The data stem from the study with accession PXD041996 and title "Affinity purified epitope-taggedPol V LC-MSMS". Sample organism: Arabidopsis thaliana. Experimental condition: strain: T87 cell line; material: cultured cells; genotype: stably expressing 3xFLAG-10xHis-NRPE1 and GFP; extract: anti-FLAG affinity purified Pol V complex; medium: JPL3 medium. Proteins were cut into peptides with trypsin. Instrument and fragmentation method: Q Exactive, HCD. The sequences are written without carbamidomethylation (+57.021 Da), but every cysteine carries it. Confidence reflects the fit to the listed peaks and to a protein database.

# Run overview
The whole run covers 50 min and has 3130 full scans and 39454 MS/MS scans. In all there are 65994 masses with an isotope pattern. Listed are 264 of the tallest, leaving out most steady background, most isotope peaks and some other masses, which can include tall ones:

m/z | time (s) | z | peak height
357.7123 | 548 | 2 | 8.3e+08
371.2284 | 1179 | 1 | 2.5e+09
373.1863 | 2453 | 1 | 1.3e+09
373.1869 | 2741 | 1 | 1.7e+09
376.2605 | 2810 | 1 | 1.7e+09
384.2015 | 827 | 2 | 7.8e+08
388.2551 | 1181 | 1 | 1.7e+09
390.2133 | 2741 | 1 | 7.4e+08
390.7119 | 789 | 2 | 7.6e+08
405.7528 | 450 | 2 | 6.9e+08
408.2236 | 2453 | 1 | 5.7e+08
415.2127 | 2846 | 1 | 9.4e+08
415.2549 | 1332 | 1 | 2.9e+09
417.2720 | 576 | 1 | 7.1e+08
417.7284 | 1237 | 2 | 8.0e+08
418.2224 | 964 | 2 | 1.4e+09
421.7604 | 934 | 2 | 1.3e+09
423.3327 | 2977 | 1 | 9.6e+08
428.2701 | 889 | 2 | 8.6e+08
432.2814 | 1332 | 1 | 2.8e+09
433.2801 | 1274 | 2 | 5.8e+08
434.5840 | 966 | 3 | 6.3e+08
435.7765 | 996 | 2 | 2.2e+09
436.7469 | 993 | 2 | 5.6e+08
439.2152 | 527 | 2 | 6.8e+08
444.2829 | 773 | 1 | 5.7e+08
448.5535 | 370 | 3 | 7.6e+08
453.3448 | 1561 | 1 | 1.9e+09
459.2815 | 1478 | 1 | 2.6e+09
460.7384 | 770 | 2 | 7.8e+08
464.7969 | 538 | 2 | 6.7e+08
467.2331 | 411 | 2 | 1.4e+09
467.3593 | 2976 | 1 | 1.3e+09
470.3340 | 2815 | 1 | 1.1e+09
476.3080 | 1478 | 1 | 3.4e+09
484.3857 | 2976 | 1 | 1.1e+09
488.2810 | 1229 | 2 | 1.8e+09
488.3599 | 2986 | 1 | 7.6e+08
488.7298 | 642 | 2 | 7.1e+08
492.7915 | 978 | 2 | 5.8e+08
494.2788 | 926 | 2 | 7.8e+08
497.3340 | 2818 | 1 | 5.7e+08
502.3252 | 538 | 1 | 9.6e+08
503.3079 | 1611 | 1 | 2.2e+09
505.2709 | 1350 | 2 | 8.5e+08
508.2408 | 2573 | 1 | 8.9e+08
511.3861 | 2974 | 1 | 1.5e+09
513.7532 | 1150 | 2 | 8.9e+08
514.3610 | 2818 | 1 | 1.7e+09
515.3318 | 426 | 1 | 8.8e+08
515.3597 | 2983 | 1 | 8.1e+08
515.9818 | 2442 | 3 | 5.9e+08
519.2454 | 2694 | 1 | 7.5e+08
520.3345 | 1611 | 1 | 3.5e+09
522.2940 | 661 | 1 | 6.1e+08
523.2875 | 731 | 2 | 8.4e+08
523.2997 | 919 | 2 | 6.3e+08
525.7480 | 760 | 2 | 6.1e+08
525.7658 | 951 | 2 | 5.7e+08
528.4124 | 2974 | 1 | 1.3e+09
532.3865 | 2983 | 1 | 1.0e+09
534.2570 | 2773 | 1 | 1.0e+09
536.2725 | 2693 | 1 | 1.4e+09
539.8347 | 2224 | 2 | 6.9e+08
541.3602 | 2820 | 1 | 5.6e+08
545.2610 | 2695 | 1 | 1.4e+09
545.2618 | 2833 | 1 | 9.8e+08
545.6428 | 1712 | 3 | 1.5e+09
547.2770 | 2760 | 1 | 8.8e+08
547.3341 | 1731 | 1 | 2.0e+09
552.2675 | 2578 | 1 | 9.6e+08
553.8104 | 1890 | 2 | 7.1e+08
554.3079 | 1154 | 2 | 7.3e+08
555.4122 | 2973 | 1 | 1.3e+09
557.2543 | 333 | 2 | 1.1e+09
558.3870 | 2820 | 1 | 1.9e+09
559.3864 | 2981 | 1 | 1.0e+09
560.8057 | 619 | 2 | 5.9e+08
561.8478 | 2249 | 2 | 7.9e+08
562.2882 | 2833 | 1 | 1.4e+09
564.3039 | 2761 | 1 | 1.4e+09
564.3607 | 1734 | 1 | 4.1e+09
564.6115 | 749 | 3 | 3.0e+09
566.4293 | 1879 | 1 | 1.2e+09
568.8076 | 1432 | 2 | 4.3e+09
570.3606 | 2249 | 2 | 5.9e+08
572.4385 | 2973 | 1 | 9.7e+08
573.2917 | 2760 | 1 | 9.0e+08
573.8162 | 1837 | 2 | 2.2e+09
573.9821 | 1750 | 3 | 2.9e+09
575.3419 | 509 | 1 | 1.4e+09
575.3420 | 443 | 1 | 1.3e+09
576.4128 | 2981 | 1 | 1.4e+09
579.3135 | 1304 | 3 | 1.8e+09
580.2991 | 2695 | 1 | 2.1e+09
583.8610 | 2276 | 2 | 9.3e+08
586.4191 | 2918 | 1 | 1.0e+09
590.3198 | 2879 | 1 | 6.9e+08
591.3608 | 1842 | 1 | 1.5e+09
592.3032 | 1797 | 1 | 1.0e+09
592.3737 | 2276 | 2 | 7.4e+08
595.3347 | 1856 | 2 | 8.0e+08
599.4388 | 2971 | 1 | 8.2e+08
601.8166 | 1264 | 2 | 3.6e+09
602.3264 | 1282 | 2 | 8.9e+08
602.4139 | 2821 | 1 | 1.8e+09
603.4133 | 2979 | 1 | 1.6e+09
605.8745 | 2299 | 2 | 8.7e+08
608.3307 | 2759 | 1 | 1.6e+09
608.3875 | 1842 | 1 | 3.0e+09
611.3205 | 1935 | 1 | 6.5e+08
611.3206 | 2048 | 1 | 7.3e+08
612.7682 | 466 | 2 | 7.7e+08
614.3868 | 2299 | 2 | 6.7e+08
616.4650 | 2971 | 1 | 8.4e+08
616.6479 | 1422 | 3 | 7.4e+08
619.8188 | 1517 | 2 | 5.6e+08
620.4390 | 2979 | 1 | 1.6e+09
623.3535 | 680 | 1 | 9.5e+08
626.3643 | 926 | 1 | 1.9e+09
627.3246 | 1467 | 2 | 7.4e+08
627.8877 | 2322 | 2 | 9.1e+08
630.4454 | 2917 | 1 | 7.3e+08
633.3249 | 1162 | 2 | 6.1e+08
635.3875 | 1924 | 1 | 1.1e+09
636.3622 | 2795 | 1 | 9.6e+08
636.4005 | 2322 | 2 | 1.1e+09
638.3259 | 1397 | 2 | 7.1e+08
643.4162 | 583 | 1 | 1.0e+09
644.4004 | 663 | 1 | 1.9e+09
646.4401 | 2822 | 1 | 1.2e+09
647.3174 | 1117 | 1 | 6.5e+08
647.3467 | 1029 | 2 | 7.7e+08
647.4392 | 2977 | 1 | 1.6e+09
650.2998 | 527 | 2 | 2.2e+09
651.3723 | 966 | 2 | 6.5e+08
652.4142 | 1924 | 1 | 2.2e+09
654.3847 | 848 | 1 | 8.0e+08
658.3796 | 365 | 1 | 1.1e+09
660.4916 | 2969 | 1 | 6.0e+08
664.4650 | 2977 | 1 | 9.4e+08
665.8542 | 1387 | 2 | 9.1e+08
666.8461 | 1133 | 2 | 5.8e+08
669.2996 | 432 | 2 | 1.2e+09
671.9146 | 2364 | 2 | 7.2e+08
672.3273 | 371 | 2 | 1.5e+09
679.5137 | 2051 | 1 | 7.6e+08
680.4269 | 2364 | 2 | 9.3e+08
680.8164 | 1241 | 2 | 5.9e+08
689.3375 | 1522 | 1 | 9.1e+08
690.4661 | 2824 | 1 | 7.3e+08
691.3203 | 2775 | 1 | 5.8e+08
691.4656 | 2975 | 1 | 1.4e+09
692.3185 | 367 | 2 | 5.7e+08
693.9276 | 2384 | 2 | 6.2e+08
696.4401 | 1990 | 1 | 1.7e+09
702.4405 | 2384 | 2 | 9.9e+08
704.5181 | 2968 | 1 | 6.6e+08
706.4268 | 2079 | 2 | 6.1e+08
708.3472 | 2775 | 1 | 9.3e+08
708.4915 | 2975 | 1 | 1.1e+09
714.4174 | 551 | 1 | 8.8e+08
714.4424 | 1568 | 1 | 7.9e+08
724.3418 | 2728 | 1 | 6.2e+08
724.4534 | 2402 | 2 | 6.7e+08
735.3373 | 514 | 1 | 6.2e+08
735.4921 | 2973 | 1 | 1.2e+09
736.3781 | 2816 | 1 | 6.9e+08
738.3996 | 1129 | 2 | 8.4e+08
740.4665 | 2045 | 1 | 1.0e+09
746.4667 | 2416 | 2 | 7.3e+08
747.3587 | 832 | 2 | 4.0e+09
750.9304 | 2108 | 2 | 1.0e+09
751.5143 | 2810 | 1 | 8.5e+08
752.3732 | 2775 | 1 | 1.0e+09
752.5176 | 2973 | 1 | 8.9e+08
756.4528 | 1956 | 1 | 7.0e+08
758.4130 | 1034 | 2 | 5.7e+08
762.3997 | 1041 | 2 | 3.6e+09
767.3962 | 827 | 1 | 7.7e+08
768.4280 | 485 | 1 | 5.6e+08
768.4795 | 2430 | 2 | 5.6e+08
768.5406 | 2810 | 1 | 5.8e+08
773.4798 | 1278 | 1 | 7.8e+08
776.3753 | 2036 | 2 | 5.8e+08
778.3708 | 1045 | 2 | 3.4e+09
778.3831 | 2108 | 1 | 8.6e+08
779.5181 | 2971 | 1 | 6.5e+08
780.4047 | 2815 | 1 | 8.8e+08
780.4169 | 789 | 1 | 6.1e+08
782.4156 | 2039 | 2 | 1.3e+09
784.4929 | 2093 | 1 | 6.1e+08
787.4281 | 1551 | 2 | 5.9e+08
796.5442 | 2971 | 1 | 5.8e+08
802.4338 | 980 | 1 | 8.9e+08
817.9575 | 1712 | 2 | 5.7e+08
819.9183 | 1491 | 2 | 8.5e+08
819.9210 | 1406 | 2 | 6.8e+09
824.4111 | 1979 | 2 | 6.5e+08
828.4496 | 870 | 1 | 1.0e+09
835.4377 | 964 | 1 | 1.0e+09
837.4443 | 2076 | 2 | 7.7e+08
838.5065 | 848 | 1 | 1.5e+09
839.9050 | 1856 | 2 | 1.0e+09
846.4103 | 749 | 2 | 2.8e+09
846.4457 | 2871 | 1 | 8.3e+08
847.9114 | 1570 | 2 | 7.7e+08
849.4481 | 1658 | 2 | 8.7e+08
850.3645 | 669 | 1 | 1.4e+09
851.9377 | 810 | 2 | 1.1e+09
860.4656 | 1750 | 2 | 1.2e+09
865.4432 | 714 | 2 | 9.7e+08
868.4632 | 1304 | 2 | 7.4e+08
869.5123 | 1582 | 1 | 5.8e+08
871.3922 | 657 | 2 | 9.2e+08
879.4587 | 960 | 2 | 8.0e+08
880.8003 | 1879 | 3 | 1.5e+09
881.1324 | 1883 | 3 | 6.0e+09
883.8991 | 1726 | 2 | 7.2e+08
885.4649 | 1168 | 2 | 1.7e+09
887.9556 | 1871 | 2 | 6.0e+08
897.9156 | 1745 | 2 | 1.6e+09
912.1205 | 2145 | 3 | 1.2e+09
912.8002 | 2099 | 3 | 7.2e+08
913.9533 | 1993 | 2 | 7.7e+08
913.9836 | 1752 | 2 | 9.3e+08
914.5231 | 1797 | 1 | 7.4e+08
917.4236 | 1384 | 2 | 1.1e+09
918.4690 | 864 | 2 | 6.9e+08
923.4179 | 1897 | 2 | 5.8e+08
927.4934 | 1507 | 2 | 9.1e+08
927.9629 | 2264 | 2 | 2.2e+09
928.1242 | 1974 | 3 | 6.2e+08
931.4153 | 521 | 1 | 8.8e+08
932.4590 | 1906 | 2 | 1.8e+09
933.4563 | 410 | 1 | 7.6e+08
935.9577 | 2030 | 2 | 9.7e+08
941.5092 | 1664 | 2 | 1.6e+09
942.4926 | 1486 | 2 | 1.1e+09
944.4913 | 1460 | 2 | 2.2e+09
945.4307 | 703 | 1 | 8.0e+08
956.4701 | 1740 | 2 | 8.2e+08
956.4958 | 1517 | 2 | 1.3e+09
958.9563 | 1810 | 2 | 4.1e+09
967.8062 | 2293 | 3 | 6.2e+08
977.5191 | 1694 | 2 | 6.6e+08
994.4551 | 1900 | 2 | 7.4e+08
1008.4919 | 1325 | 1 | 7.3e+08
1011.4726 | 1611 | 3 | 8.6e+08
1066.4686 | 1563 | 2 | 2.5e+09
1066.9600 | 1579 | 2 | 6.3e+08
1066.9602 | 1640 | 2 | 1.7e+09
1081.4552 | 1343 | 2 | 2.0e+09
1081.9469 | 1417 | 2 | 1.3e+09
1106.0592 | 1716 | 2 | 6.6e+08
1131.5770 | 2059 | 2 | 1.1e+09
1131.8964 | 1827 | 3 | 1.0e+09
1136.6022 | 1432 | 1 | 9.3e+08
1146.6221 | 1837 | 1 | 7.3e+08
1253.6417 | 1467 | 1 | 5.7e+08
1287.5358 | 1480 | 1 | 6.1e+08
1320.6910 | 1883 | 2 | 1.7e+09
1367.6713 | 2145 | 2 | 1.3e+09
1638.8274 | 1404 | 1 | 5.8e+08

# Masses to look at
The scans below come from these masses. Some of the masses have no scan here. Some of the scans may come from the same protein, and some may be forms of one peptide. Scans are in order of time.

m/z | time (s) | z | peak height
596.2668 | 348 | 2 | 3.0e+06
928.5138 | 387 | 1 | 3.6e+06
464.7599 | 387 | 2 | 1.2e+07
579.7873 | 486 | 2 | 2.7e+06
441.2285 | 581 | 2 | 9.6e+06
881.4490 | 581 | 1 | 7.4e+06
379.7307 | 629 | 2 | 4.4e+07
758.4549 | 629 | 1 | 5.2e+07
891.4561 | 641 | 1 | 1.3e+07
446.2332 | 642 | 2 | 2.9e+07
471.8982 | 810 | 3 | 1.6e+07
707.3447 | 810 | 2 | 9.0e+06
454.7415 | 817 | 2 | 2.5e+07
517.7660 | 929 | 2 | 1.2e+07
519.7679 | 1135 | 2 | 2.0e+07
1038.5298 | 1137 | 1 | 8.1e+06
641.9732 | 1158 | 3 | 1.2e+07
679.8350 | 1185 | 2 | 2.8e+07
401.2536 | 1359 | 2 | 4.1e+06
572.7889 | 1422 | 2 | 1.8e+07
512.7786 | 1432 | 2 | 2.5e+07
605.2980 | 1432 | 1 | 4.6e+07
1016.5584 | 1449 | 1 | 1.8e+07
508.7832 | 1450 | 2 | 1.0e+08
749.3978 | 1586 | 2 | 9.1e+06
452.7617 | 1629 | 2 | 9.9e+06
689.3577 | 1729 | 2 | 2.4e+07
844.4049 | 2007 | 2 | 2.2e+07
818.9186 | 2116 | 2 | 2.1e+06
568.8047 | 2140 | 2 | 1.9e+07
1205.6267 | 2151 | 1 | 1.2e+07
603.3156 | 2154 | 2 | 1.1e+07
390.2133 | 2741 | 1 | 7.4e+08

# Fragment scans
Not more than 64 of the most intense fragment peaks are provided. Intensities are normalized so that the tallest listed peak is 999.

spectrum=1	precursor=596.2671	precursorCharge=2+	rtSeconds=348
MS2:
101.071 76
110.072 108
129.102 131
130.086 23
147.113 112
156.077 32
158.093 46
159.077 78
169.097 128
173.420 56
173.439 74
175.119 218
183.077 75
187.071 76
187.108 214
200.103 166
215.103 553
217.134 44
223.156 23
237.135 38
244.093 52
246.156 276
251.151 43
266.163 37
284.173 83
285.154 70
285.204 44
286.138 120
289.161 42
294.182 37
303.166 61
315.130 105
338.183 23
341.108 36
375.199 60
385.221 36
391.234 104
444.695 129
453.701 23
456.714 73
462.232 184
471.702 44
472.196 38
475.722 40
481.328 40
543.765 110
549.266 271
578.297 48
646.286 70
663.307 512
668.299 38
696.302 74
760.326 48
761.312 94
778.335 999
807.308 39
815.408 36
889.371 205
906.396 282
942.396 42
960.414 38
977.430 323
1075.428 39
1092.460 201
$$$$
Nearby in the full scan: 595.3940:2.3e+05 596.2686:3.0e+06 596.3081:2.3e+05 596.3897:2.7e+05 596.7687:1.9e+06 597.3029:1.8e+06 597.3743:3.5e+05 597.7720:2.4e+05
Peptide call: VDAQDNSSEAR
Est. probability: 99%
Runners-up: n/a
Peaks accounted for: y1 (175.119); y2 (246.156); y3 (375.199); y4 (462.232); y5 (549.266); y6 (663.307); y7 (778.335); y8 (906.396); y8^2 (453.701); y9 (977.430); y10 (1092.460); b2 (215.103); b3 (286.138); y1-NH3 (158.093); y6-NH3 (646.286); y7-H2O (760.326); y7-NH3 (761.312); y8-NH3 (889.371); y8-H2O^2 (444.695); y10-NH3 (1075.428); a2 (187.108); int(DA-CO) (159.077); int(DA) (187.071); int(AQ) (200.103); int(QD) (244.093); int(DAQ) (315.130); imm Q (101.071)

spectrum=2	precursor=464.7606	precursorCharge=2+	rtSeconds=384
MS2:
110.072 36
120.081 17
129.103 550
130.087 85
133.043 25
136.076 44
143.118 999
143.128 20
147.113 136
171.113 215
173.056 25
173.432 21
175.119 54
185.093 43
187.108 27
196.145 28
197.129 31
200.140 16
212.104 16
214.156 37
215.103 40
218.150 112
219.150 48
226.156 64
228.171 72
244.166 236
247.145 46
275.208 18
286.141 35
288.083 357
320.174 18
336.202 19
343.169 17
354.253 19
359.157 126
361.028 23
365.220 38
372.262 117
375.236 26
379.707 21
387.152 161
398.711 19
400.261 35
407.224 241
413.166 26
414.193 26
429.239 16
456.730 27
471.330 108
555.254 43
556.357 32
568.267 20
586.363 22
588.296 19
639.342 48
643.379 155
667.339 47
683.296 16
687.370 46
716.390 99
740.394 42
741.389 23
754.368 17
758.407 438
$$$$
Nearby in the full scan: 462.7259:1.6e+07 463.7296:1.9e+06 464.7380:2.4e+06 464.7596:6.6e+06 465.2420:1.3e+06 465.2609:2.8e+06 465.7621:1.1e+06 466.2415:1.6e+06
Peptide call: AVDGDVKPK
Est. probability: 99%
Runners-up: n/a
Peaks accounted for: y1 (147.113); y2 (244.166); y3 (372.262); y4 (471.330); y5 (586.363); y6 (643.379); y7 (758.407); y7^2 (379.707); y8^2 (429.239); b2 (171.113); b3 (286.141); y1-H2O (129.103); y1-NH3 (130.087); y2-H2O (226.156); y3-H2O (354.253); y7-H2O (740.394); b7-H2O (667.339); a2 (143.118); int(DG) (173.056); int(VD-CO) (187.108); int(VD) (215.103); int(VK) (228.171); int(DGD) (288.083); int(VDGD) (387.152)

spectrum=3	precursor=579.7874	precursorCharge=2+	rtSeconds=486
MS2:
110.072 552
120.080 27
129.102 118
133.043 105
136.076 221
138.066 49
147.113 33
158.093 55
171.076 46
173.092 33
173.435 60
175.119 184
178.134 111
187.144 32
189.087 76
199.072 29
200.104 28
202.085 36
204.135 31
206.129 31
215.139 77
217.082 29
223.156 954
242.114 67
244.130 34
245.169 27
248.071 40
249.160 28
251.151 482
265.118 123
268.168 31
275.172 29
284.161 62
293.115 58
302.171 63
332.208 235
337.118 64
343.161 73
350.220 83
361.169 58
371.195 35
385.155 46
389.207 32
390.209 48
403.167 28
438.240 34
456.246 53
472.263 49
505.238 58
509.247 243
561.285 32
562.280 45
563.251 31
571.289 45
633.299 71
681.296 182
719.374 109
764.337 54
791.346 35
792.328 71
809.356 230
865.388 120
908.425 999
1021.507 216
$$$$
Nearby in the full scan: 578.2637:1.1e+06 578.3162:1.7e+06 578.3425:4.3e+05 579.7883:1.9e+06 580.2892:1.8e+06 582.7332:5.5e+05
Peptide call: HIVQGDYNGR
Est. probability: 99%
Runners-up: n/a
Peaks accounted for: y1 (175.119); y4 (509.247); y6 (681.296); y7 (809.356); y8 (908.425); y9 (1021.507); b2 (251.151); b3 (350.220); y1-NH3 (158.093); y7-H2O (791.346); y7-NH3 (792.328); b3-H2O (332.208); b6-NH3 (633.299); a2 (223.156); imm H (110.072); imm Y (136.076)

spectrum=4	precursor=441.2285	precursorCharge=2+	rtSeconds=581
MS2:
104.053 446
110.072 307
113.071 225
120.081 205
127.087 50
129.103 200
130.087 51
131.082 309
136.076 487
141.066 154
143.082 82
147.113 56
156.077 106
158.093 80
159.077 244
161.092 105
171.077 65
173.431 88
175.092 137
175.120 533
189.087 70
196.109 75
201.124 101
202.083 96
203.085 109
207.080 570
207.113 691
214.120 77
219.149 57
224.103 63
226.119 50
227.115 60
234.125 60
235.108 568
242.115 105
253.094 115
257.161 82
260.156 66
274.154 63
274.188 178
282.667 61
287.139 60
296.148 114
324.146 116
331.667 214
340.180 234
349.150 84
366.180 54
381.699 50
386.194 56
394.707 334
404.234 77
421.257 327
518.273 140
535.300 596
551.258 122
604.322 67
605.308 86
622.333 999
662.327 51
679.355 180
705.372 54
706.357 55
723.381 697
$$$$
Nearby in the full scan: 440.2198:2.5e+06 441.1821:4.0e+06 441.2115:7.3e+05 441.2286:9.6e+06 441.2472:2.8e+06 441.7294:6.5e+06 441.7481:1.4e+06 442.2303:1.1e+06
Peptide call: GTTSNFVR
Est. probability: 99%
Runners-up: n/a
Peaks accounted for: y1 (175.120); y2 (274.188); y3 (421.257); y4 (535.300); y5 (622.333); y6 (723.381); b2 (159.077); y1-NH3 (158.093); y2-NH3 (257.161); y3-NH3 (404.234); y4-NH3 (518.273); y5-H2O (604.322); y5-NH3 (605.308); y6-H2O (705.372); y6-NH3 (706.357); b2-H2O (141.066); b3-H2O (242.115); a2 (131.082); int(TS-CO) (161.092); int(TS-H2O) (171.077); int(TS) (189.087); int(SN) (202.083); int(SNF) (349.150); imm F (120.081)

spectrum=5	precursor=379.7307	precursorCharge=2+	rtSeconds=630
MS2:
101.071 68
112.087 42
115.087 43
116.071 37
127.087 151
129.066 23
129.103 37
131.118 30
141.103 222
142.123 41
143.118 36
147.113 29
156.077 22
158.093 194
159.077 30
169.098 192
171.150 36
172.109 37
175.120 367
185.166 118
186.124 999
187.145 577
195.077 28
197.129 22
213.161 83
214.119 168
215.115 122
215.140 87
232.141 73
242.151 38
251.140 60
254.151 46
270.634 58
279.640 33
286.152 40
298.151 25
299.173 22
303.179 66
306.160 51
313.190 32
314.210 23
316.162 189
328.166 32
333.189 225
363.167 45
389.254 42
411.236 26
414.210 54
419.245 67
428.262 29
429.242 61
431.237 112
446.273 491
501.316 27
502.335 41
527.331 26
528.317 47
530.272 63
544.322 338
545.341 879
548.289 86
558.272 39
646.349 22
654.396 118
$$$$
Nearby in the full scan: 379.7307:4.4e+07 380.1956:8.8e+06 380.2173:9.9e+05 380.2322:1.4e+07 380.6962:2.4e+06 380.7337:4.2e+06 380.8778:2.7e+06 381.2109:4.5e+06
Peptide call: NVVLTGR
Est. probability: 99%
Runners-up: n/a
Peaks accounted for: y1 (175.120); y2 (232.141); y3 (333.189); y4 (446.273); y5 (545.341); b2 (214.119); b3 (313.190); y1-NH3 (158.093); y2-NH3 (215.115); y3-NH3 (316.162); y4-H2O (428.262); y5-H2O (527.331); y5-NH3 (528.317); a2 (186.124); int(TG) (159.077); int(VL-CO) (185.166); int(LT-CO) (187.145); int(LT-H2O) (197.129); int(VL) (213.161); int(LT) (215.140); int(VLT) (314.210); imm R-NH3 (112.087)

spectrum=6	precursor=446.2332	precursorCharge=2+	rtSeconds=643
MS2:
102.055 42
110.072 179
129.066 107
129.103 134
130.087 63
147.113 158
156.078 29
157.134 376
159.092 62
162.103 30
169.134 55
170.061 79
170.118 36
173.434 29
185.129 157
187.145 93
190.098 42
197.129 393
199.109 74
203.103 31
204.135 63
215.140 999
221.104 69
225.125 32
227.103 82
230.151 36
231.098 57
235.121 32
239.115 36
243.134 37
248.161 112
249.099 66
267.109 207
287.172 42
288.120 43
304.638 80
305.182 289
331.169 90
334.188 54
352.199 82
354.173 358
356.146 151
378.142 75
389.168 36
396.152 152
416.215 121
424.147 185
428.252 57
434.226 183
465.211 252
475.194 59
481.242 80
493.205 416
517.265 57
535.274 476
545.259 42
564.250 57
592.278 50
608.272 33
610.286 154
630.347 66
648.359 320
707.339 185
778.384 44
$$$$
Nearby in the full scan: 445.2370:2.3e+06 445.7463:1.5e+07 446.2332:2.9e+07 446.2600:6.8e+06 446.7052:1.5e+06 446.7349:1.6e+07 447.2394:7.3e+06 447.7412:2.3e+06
Peptide call: IAPEEHPV
Est. probability: 99%
Runners-up: n/a
Peaks accounted for: y2 (215.140); y3 (352.199); y4 (481.242); y5 (610.286); y6 (707.339); y6^2 (354.173); b2 (185.129); y2-H2O (197.129); y3-H2O (334.188); y5-H2O (592.278); a2 (157.134); int(PEE) (356.146); int(EEH-H2O) (378.142); int(EEH) (396.152); int(PEEH) (493.205); imm E (102.055); imm H (110.072)

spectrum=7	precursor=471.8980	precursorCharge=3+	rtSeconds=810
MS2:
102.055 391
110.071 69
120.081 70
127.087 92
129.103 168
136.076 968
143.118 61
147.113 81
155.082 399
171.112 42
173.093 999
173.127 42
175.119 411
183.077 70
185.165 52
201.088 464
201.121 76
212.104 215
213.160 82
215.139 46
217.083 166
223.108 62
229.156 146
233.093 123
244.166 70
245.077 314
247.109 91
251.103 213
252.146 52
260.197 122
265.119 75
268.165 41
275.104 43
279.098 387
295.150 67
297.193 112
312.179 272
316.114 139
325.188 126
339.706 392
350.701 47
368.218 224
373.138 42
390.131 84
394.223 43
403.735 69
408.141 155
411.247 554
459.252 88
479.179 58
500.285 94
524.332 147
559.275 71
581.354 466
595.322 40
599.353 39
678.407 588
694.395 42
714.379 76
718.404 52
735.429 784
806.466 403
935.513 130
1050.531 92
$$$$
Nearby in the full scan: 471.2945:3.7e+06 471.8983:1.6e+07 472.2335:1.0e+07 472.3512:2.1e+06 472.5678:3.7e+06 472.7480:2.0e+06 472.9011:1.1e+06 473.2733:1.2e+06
Peptide call: AEYDEAGPGIVHR
Est. probability: 99%
Runners-up: n/a
Peaks accounted for: y1 (175.119); y2 (312.179); y3 (411.247); y4 (524.332); y5 (581.354); y6 (678.407); y6^2 (339.706); y7 (735.429); y7^2 (368.218); y8 (806.466); y8^2 (403.735); y9 (935.513); y10 (1050.531); b2 (201.088); b4 (479.179); y2-NH3 (295.150); y3-NH3 (394.223); y7-NH3 (718.404); y9-H2O^2 (459.252); b2-H2O (183.077); a2 (173.093); int(GP-CO) (127.087); int(GI-CO) (143.118); int(GP) (155.082); int(GI) (171.112); int(IV-CO) (185.165); int(GPG) (212.104); int(IV) (213.160); int(DE-CO) (217.083); int(DE) (245.077); int(YD-CO) (251.103); int(PGI) (268.165); int(YD) (279.098); int(DEA) (316.114); int(GPGI) (325.188); int(DEAG) (373.138); int(EYD-H2O) (390.131); int(EYD) (408.141); imm E (102.055); imm H (110.071); imm Y (136.076)

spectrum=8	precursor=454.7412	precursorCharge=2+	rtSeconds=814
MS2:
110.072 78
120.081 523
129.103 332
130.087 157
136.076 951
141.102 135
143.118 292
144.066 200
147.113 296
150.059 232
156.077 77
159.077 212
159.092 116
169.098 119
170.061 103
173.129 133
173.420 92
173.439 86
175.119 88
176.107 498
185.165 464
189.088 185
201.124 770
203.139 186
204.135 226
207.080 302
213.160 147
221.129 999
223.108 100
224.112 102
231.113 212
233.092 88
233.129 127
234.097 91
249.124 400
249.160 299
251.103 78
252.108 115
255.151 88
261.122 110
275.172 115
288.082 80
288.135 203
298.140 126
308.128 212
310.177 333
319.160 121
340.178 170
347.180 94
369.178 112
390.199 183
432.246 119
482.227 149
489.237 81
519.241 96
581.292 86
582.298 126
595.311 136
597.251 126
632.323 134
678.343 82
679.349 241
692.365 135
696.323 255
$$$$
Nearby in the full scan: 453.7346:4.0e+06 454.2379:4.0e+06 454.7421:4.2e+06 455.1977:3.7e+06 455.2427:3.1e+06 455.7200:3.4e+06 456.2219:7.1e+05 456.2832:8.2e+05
Peptide call: VLVDGDYK
Est. probability: 80%
Runners-up: n/a
Peaks accounted for: y1 (147.113); y2 (310.177); y4 (482.227); y5 (597.251); y6 (696.323); b2 (213.160); y1-H2O (129.103); y1-NH3 (130.087); b6-H2O (581.292); a2 (185.165); int(DGD) (288.082); imm Y (136.076)

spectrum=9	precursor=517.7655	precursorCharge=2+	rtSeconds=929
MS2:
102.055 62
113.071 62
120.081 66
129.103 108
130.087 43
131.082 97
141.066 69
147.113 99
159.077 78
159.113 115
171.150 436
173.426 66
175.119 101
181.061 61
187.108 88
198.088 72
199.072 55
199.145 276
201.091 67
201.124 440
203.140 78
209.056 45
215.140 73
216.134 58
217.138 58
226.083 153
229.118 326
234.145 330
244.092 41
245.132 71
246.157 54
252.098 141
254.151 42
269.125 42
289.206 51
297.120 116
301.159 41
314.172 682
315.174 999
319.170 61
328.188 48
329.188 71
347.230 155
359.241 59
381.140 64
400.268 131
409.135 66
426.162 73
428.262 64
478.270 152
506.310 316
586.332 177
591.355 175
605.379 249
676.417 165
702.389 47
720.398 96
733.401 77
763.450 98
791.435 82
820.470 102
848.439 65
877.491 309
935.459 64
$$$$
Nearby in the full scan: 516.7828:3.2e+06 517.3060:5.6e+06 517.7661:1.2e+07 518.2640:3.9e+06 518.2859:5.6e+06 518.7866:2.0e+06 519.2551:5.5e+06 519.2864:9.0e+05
Peptide call: ENAELMISK
Est. probability: 99%
Runners-up: n/a
Peaks accounted for: y1 (147.113); y2 (234.145); y3 (347.230); y4 (478.270); y5 (591.355); y6 (720.398); y7 (791.435); b2 (244.092); y1-H2O (129.103); y1-NH3 (130.087); y2-H2O (216.134); y6-H2O (702.389); b2-H2O (226.083); b3-H2O (297.120); b4-H2O (426.162); a1 (102.055)

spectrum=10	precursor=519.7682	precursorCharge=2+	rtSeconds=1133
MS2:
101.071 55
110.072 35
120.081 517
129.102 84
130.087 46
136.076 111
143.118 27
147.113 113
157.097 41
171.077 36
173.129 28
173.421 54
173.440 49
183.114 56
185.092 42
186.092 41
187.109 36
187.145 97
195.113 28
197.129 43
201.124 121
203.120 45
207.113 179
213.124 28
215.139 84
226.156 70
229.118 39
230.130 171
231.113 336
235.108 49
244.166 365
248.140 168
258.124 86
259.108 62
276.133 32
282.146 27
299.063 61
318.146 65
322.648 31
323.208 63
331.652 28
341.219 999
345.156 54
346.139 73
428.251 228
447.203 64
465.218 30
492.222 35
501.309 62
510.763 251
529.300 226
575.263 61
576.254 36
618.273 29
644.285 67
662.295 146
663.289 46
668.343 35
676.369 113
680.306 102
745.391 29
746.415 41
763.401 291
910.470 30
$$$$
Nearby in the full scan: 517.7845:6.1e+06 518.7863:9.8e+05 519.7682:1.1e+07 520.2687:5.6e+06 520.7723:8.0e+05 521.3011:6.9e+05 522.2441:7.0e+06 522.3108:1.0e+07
Peptide call: QFSFTSPPK
Est. probability: 99%
Runners-up: n/a
Peaks accounted for: y1 (147.113); y2 (244.166); y3 (341.219); y4 (428.251); y5 (529.300); y6 (676.369); y7 (763.401); y8 (910.470); b2 (276.133); y1-H2O (129.102); y1-NH3 (130.087); y2-H2O (226.156); y3-H2O (323.208); y7-H2O (745.391); b2-H2O (258.124); b2-NH3 (259.108); b3-H2O (345.156); b3-NH3 (346.139); b4-H2O (492.222); b6-H2O (680.306); a1 (101.071); a2 (248.140); p-H2O^2 (510.763); int(SP-CO) (157.097); int(SP) (185.092); int(PP) (195.113); int(FS-CO) (207.113); int(FS) (235.108); int(SPP) (282.146); imm F (120.081)

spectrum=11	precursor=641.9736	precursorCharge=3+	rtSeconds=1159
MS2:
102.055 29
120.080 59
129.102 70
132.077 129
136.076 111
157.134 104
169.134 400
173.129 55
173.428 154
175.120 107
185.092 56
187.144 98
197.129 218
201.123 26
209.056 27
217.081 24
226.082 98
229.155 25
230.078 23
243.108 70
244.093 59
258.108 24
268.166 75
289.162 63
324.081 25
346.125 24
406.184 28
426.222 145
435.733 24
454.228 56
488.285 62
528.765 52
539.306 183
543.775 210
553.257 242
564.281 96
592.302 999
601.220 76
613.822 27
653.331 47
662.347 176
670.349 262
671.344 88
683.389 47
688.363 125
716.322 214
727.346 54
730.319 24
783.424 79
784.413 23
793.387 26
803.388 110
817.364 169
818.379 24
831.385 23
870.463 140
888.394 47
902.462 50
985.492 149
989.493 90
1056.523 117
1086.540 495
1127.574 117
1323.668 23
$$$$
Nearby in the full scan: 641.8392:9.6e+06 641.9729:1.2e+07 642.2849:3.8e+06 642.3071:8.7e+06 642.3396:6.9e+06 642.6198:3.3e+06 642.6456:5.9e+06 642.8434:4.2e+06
Peptide call: NQDNEPVAADSIMLHNR
Est. probability: 99%
Runners-up: n/a
Peaks accounted for: y1 (175.120); y2 (289.162); y3 (426.222); y4 (539.306); y5 (670.349); y6 (783.424); y7 (870.463); y7^2 (435.733); y8 (985.492); y9 (1056.523); y9^2 (528.765); y10 (1127.574); y10^2 (564.281); y11^2 (613.822); y12 (1323.668); y12^2 (662.347); b2 (243.108); b5 (601.220); b15^2 (818.379); y5-NH3 (653.331); b2-NH3 (226.082); int(AAD) (258.108); int(PVA) (268.166); int(PVAAD) (454.228); imm E (102.055)

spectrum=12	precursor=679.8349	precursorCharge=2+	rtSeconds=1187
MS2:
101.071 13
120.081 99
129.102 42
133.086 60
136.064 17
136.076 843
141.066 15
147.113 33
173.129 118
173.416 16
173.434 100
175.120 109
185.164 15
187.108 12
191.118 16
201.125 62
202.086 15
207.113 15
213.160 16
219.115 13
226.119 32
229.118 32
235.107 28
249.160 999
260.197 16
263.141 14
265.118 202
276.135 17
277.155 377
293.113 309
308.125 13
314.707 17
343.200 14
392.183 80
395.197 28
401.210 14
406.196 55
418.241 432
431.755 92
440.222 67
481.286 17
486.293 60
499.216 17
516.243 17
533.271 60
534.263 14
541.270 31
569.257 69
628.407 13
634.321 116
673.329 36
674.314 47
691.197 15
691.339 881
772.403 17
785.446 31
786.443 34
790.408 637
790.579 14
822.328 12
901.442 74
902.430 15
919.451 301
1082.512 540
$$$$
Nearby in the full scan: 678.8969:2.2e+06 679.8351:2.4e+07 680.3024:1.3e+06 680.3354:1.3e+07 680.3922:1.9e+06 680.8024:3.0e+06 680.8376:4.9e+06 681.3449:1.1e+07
Peptide call: YIYEVGTDGSVR
Est. probability: 99%
Runners-up: n/a
Peaks accounted for: y1 (175.120); y4 (418.241); y5 (533.271); y6 (634.321); y7 (691.339); y8 (790.408); y9 (919.451); y10 (1082.512); b2 (277.155); b3 (440.222); b4 (569.257); y4-NH3 (401.210); y5-NH3 (516.243); y7-H2O (673.329); y7-NH3 (674.314); y8-H2O (772.403); y9-H2O (901.442); y9-NH3 (902.430); a2 (249.160); a4 (541.270); int(SV) (187.108); int(EV-CO) (201.125); int(EV) (229.118); int(YE-CO) (265.118); int(YE) (293.113); int(YEV) (392.183); int(IYE) (406.196); imm Y (136.076)

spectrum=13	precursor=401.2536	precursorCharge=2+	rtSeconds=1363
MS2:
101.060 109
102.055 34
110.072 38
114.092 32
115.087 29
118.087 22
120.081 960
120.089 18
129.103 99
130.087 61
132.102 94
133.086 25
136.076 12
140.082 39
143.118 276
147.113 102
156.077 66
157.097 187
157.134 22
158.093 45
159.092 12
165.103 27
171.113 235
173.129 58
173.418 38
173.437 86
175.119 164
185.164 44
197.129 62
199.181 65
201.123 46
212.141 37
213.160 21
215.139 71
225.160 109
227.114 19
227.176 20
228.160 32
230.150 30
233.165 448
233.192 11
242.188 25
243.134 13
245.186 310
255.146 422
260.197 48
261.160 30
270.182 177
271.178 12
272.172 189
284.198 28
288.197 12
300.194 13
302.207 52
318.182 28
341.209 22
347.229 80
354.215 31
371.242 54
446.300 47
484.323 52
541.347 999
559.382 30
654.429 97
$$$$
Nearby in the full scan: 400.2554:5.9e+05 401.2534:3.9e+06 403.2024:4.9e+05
Peptide call: FIGLVPR
Est. probability: 99%
Runners-up: n/a
Peaks accounted for: y1 (175.119); y2 (272.172); y3 (371.242); y4 (484.323); y5 (541.347); y5^2 (271.178); y6 (654.429); b2 (261.160); b3 (318.182); y1-NH3 (158.093); y2-NH3 (255.146); y3-NH3 (354.215); a2 (233.165); int(IG-CO) (143.118); int(IG) (171.113); int(LV-CO) (185.164); int(VP) (197.129); int(LV) (213.160); int(GLV) (270.182); int(IGL) (284.198); imm F (120.081)

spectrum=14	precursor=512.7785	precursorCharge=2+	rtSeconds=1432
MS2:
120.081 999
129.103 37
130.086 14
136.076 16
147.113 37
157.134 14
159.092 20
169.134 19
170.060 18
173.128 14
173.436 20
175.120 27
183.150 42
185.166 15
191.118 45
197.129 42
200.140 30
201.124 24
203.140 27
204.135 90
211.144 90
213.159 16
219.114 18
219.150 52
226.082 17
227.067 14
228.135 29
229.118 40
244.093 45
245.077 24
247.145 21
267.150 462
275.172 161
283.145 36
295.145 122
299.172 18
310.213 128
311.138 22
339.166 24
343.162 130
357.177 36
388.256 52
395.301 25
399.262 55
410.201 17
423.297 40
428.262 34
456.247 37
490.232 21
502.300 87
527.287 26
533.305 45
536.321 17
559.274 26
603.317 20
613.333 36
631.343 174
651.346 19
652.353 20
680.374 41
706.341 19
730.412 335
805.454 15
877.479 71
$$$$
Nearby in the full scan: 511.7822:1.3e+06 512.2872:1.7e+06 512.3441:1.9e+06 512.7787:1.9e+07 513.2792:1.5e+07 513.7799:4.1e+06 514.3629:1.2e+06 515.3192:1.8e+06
Peptide call: FFVENIAGK
Est. probability: 99%
Runners-up: n/a
Peaks accounted for: y1 (147.113); y2 (204.135); y3 (275.172); y4 (388.256); y5 (502.300); y6 (631.343); y7 (730.412); y8 (877.479); b2 (295.145); y1-H2O (129.103); y1-NH3 (130.086); y6-H2O (613.333); a2 (267.150); int(NI-CO) (200.140); int(VE-CO) (201.124); int(FV-CO) (219.150); int(EN-H2O) (226.082); int(NI) (228.135); int(VE) (229.118); int(EN) (244.093); int(FV) (247.145); int(NIA) (299.172); int(ENI-H2O) (339.166); int(VEN) (343.162); int(ENI) (357.177); int(VENI) (456.247); int(FVEN) (490.232); imm F (120.081)

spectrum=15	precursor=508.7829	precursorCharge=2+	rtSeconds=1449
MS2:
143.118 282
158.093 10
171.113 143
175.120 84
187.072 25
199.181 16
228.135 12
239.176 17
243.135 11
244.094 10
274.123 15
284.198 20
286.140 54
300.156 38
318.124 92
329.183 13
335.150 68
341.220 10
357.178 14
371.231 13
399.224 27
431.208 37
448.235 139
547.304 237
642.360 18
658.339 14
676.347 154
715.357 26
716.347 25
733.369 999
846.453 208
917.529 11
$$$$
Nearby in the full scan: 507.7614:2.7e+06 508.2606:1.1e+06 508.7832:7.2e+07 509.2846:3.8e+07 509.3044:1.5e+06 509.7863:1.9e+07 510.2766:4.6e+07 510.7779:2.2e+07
Peptide call: GLIGEVICR
Est. probability: 99%
Runners-up: n/a
Peaks accounted for: y1 (175.120); y2 (335.150); y3 (448.235); y4 (547.304); y5 (676.347); y6 (733.369); y7 (846.453); b2 (171.113); b3 (284.198); b4 (341.220); y1-NH3 (158.093); y2-NH3 (318.124); y3-NH3 (431.208); y5-H2O (658.339); y6-H2O (715.357); y6-NH3 (716.347); a2 (143.118); int(GE) (187.072); int(IC) (274.123); int(GEV) (286.140); int(IGE) (300.156); int(IGEV) (399.224)

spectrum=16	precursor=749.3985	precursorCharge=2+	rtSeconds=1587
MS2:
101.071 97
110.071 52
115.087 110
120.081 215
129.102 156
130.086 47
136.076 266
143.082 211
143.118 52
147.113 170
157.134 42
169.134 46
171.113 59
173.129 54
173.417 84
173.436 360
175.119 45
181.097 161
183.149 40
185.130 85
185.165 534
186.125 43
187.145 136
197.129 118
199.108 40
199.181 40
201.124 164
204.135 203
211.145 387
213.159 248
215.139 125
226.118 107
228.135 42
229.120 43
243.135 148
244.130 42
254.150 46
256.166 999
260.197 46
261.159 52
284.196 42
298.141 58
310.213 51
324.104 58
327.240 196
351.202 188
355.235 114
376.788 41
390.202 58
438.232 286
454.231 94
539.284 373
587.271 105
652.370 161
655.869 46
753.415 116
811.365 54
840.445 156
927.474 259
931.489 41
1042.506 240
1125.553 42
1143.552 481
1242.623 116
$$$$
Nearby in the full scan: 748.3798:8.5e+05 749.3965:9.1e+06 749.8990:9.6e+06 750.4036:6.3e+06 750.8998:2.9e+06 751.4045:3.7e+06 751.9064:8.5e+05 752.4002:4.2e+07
Peptide call: AALVTDSSTLTSFGK
Est. probability: 99%
Runners-up: n/a
Peaks accounted for: y1 (147.113); y2 (204.135); y3 (351.202); y4 (438.232); y5 (539.284); y6 (652.370); y7 (753.415); y8 (840.445); y9 (927.474); y10 (1042.506); y11 (1143.552); y12 (1242.623); b2 (143.082); b3 (256.166); b4 (355.235); y1-H2O (129.102); y1-NH3 (130.086); y2-H2O (186.125); y11-H2O (1125.553); a2 (115.087); a4 (327.240); int(AL-CO) (157.134); int(VT-CO) (173.129); int(AL) (185.130); int(LV-CO) (185.165); int(TL-CO) (187.145); int(TL-H2O) (197.129); int(VT) (201.124); int(LV) (213.159); int(TL) (215.139); int(ALV) (284.196); imm F (120.081)

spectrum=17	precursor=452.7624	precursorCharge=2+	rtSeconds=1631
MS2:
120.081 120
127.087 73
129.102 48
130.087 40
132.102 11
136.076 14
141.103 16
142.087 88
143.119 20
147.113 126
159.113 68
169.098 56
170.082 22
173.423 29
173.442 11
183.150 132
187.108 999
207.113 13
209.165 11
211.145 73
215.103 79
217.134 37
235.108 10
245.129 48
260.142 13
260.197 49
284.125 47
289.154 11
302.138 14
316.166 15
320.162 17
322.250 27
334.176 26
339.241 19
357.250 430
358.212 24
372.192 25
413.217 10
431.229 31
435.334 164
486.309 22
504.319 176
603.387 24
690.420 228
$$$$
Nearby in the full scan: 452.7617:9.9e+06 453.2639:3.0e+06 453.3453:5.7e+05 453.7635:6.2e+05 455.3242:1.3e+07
Peptide call: DVSVFPIK
Est. probability: 99%
Runners-up: n/a
Peaks accounted for: y1 (147.113); y2 (260.197); y3 (357.250); y4 (504.319); y5 (603.387); y6 (690.420); b2 (215.103); b3 (302.138); y1-H2O (129.102); y1-NH3 (130.087); y3-H2O (339.241); y4-H2O (486.309); b3-H2O (284.125); a2 (187.108); int(PI-CO) (183.150); int(PI) (211.145); int(FP-CO) (217.134); int(FP) (245.129); int(SVF-H2O) (316.166); int(SVF) (334.176); int(FPI) (358.212); int(SVFP) (431.229); imm F (120.081)

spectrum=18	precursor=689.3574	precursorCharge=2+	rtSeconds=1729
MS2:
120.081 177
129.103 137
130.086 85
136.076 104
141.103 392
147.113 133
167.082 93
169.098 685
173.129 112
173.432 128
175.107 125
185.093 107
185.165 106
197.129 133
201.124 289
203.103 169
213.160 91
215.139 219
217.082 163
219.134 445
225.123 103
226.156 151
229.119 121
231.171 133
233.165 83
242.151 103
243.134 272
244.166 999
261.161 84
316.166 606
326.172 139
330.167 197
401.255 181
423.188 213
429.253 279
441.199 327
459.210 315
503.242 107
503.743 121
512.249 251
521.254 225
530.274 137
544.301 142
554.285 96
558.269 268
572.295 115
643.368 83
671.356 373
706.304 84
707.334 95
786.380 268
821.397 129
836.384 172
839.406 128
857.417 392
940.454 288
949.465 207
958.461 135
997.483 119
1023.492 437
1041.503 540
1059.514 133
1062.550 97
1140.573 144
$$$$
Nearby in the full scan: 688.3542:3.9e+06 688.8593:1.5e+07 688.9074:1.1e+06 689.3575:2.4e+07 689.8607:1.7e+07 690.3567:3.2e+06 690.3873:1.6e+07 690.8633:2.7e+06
Peptide call: PAFLIENYADPK
Est. probability: 99%
Runners-up: n/a
Peaks accounted for: y1 (147.113); y2 (244.166); y6 (707.334); y7 (836.384); y8 (949.465); y9 (1062.550); b2 (169.098); b3 (316.166); b4 (429.253); y1-H2O (129.103); y1-NH3 (130.086); y2-H2O (226.156); a2 (141.103); a4 (401.255); imm F (120.081); imm Y (136.076)

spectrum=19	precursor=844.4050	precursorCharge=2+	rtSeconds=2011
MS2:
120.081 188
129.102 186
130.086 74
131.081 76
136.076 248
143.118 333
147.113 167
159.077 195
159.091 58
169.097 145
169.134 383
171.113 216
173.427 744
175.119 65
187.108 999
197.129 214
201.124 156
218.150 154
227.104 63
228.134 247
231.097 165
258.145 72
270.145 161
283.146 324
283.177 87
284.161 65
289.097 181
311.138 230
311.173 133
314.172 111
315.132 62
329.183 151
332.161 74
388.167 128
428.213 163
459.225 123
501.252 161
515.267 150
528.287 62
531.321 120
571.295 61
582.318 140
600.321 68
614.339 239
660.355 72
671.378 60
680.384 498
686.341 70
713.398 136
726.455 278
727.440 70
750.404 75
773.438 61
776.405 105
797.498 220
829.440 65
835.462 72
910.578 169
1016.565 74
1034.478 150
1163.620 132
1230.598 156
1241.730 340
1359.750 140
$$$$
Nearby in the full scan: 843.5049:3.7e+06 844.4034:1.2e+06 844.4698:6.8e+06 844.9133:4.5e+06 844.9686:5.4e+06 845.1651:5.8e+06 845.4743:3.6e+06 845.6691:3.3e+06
Peptide call: YFFPVEELESGNTR
Est. probability: 80%
Runners-up: n/a
Peaks accounted for: y1 (175.119); y9 (1034.478); y11 (1230.598); b2 (311.138); a2 (283.146); imm F (120.081); imm Y (136.076)

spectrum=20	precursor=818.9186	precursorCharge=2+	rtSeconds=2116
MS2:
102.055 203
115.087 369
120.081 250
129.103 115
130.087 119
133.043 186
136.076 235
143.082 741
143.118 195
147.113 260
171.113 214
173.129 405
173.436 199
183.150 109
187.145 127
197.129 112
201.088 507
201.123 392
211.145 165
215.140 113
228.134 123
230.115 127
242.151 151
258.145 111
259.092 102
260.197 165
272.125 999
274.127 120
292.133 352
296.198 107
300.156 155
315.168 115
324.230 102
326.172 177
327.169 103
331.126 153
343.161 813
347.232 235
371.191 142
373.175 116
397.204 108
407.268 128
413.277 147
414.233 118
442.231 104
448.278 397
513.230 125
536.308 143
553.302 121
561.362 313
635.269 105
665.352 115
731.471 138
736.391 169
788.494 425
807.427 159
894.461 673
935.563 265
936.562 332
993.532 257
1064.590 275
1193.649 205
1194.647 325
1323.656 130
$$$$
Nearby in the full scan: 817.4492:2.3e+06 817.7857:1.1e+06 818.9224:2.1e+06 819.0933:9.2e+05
Peptide call: ISIGSDAVSAAEEFIK
Est. probability: 90%
Runners-up: n/a
Peaks accounted for: y1 (147.113); y2 (260.197); y3 (407.268); y4 (536.308); y5 (665.352); y6 (736.391); y7 (807.427); y8 (894.461); y9 (993.532); y13 (1323.656); b2 (201.123); y1-H2O (129.103); y1-NH3 (130.087); b3-H2O (296.198); a2 (173.129); int(SAA) (230.115); int(SIG) (258.145); int(AAE) (272.125); int(GSDA) (331.126); int(IGSD) (373.175); imm E (102.055); imm F (120.081)

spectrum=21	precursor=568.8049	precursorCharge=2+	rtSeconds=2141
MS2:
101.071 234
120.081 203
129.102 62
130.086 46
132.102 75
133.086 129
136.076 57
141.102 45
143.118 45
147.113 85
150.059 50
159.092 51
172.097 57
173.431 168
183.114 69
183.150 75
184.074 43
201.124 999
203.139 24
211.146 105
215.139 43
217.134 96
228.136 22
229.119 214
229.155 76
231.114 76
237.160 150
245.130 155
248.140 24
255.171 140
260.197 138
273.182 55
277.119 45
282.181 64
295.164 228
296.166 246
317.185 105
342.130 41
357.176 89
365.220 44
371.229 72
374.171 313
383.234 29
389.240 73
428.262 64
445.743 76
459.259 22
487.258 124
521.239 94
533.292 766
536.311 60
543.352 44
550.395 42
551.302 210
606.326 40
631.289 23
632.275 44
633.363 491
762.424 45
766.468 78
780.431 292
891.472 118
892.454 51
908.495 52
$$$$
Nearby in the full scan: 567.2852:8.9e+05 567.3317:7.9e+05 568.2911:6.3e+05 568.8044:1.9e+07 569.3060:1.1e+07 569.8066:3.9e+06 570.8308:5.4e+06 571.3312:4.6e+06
Peptide call: DLQFPFELK
Est. probability: 99%
Runners-up: n/a
Peaks accounted for: y1 (147.113); y2 (260.197); y3 (389.240); y4 (536.311); y5 (633.363); y5^2 (317.185); y6 (780.431); y7 (908.495); b2 (229.119); b3 (357.176); y1-H2O (129.102); y1-NH3 (130.086); y3-H2O (371.229); y6-H2O (762.424); y7-NH3 (891.472); y7-H2O^2 (445.743); a2 (201.124); int(PFE) (374.171); int(PFEL) (487.258); int(FPFE) (521.239); imm Q (101.071); imm F (120.081)

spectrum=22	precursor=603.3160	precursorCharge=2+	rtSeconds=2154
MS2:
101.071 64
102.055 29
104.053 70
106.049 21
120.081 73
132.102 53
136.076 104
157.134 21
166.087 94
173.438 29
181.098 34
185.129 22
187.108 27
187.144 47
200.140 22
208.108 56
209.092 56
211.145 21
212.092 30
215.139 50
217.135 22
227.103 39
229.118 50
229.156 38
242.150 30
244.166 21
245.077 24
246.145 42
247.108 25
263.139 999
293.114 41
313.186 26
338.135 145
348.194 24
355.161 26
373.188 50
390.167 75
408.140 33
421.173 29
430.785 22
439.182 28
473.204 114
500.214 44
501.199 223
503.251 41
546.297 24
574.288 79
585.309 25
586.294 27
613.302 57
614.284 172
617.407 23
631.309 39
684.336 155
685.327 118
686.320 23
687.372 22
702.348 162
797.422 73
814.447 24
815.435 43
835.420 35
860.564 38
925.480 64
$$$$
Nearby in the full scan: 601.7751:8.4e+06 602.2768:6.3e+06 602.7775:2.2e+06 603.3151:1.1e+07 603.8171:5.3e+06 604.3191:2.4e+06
Peptide call: QPEYLAIQPF
Est. probability: 99%
Runners-up: n/a
Peaks accounted for: y1 (166.087); y2 (263.139); b3 (355.161); b5 (631.309); b6 (702.348); b7 (815.435); y3-H2O (373.188); b2-H2O (208.108); b2-NH3 (209.092); b3-NH3 (338.135); b4-H2O (500.214); b4-NH3 (501.199); b5-H2O (613.302); b5-NH3 (614.284); b6-H2O (684.336); b6-NH3 (685.327); b7-H2O (797.422); b8-H2O (925.480); a1 (101.071); int(LA-CO) (157.134); int(LA) (185.129); int(PE) (227.103); int(IQ) (242.150); int(EY) (293.114); int(AIQ) (313.186); int(YLA) (348.194); int(PEY) (390.167); int(PEYL) (503.251); int(PEYLA) (574.288); int(PEYLAI) (687.372); imm E (102.055); imm F (120.081); imm Y (136.076)

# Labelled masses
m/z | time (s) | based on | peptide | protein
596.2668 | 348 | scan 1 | VDAQDNSSEAR | PVA12
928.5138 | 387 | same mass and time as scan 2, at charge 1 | AVDGDVKPK | PAP25
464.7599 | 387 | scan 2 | AVDGDVKPK | PAP25
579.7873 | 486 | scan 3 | HIVQGDYNGR | PAP25
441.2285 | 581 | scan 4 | GTTSNFVR | PAP25
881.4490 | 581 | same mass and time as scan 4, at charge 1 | GTTSNFVR | PAP25
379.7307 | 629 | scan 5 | NVVLTGR | NDK1
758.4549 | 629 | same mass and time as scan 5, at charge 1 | NVVLTGR | NDK1
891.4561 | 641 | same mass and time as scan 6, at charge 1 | IAPEEHPV | ACT8 (or a close relative)
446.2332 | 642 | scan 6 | IAPEEHPV | ACT8 (or a close relative)
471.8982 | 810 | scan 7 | AEYDEAGPGIVHR | ACT8 (or a close relative)
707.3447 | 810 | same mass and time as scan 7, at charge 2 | AEYDEAGPGIVHR | ACT8 (or a close relative)
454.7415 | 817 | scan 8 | VLVDGDYK (uncertain) | GSTF10, if the peptide is right
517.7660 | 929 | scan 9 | ENAELMISK | SGPP
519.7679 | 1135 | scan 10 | QFSFTSPPK | PAP25
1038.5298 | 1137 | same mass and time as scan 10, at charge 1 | QFSFTSPPK | PAP25
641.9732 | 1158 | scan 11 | NQDNEPVAADSIMLHNR | PAP25 (or a close relative)
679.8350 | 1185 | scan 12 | YIYEVGTDGSVR | PAP25
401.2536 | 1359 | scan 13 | FIGLVPR | hypothetical protein (A0A7G2FBZ1)
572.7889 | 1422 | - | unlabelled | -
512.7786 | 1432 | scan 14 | FFVENIAGK | SGPP
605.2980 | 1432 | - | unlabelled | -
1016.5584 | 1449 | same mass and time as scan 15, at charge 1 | GLIGEVICR | NDK1
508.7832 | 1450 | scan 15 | GLIGEVICR | NDK1
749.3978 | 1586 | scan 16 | AALVTDSSTLTSFGK | hypothetical protein (A0A7G2FBZ1)
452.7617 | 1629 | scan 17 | DVSVFPIK | hypothetical protein (A0A7G2FBZ1)
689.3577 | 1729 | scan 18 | PAFLIENYADPK | SGPP
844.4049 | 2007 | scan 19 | YFFPVEELESGNTR (uncertain) | PAP25, if the peptide is right
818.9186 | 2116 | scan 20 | ISIGSDAVSAAEEFIK | HISN4
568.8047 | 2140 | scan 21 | DLQFPFELK | PVA12 (or a close relative)
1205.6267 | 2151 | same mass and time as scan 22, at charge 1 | QPEYLAIQPF | GSTF10
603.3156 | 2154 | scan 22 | QPEYLAIQPF | GSTF10
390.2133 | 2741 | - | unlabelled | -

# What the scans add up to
- Scans 1 and 21: 2 peptides of Vesicle-associated protein 1-2 (PVA12, Q9SHC8). These scans cover residues 12-20 and 168-178 of its 239 residues. 1 of the peptides could also come from a close relative.
- Scans 2, 3, 4, 10, 11 and 12: 6 peptides of Purple acid phosphatase 25 (PAP25, O23244). These scans cover residues 22-29, 55-64, 87-95, 130-150 and 435-451 of its 466 residues. 1 of the peptides could also come from a close relative. Scan 19 may belong here too.
- Scans 5 and 15: 2 peptides of Nucleoside diphosphate kinase 1 (NDK1, P39207). These scans cover residues 16-24 and 79-85 of its 149 residues.
- Scans 6 and 7: 2 peptides of Actin-8 (ACT8, Q96293). These scans cover residues 98-105 and 362-374 of its 377 residues. Each could also come from a close relative.
- Scans 9, 14 and 18: 3 peptides of Haloacid dehalogenase-like hydrolase domain-containing protein Sgpp (SGPP, Q9ZVJ5). These scans cover residues 63-71, 136-144 and 221-232 of its 244 residues.
- Scans 13, 16 and 17: 3 peptides of hypothetical protein (AT9943_LOCUS18922, A0A7G2FBZ1). These scans cover residues 119-133, 235-242 and 252-258 of its 331 residues.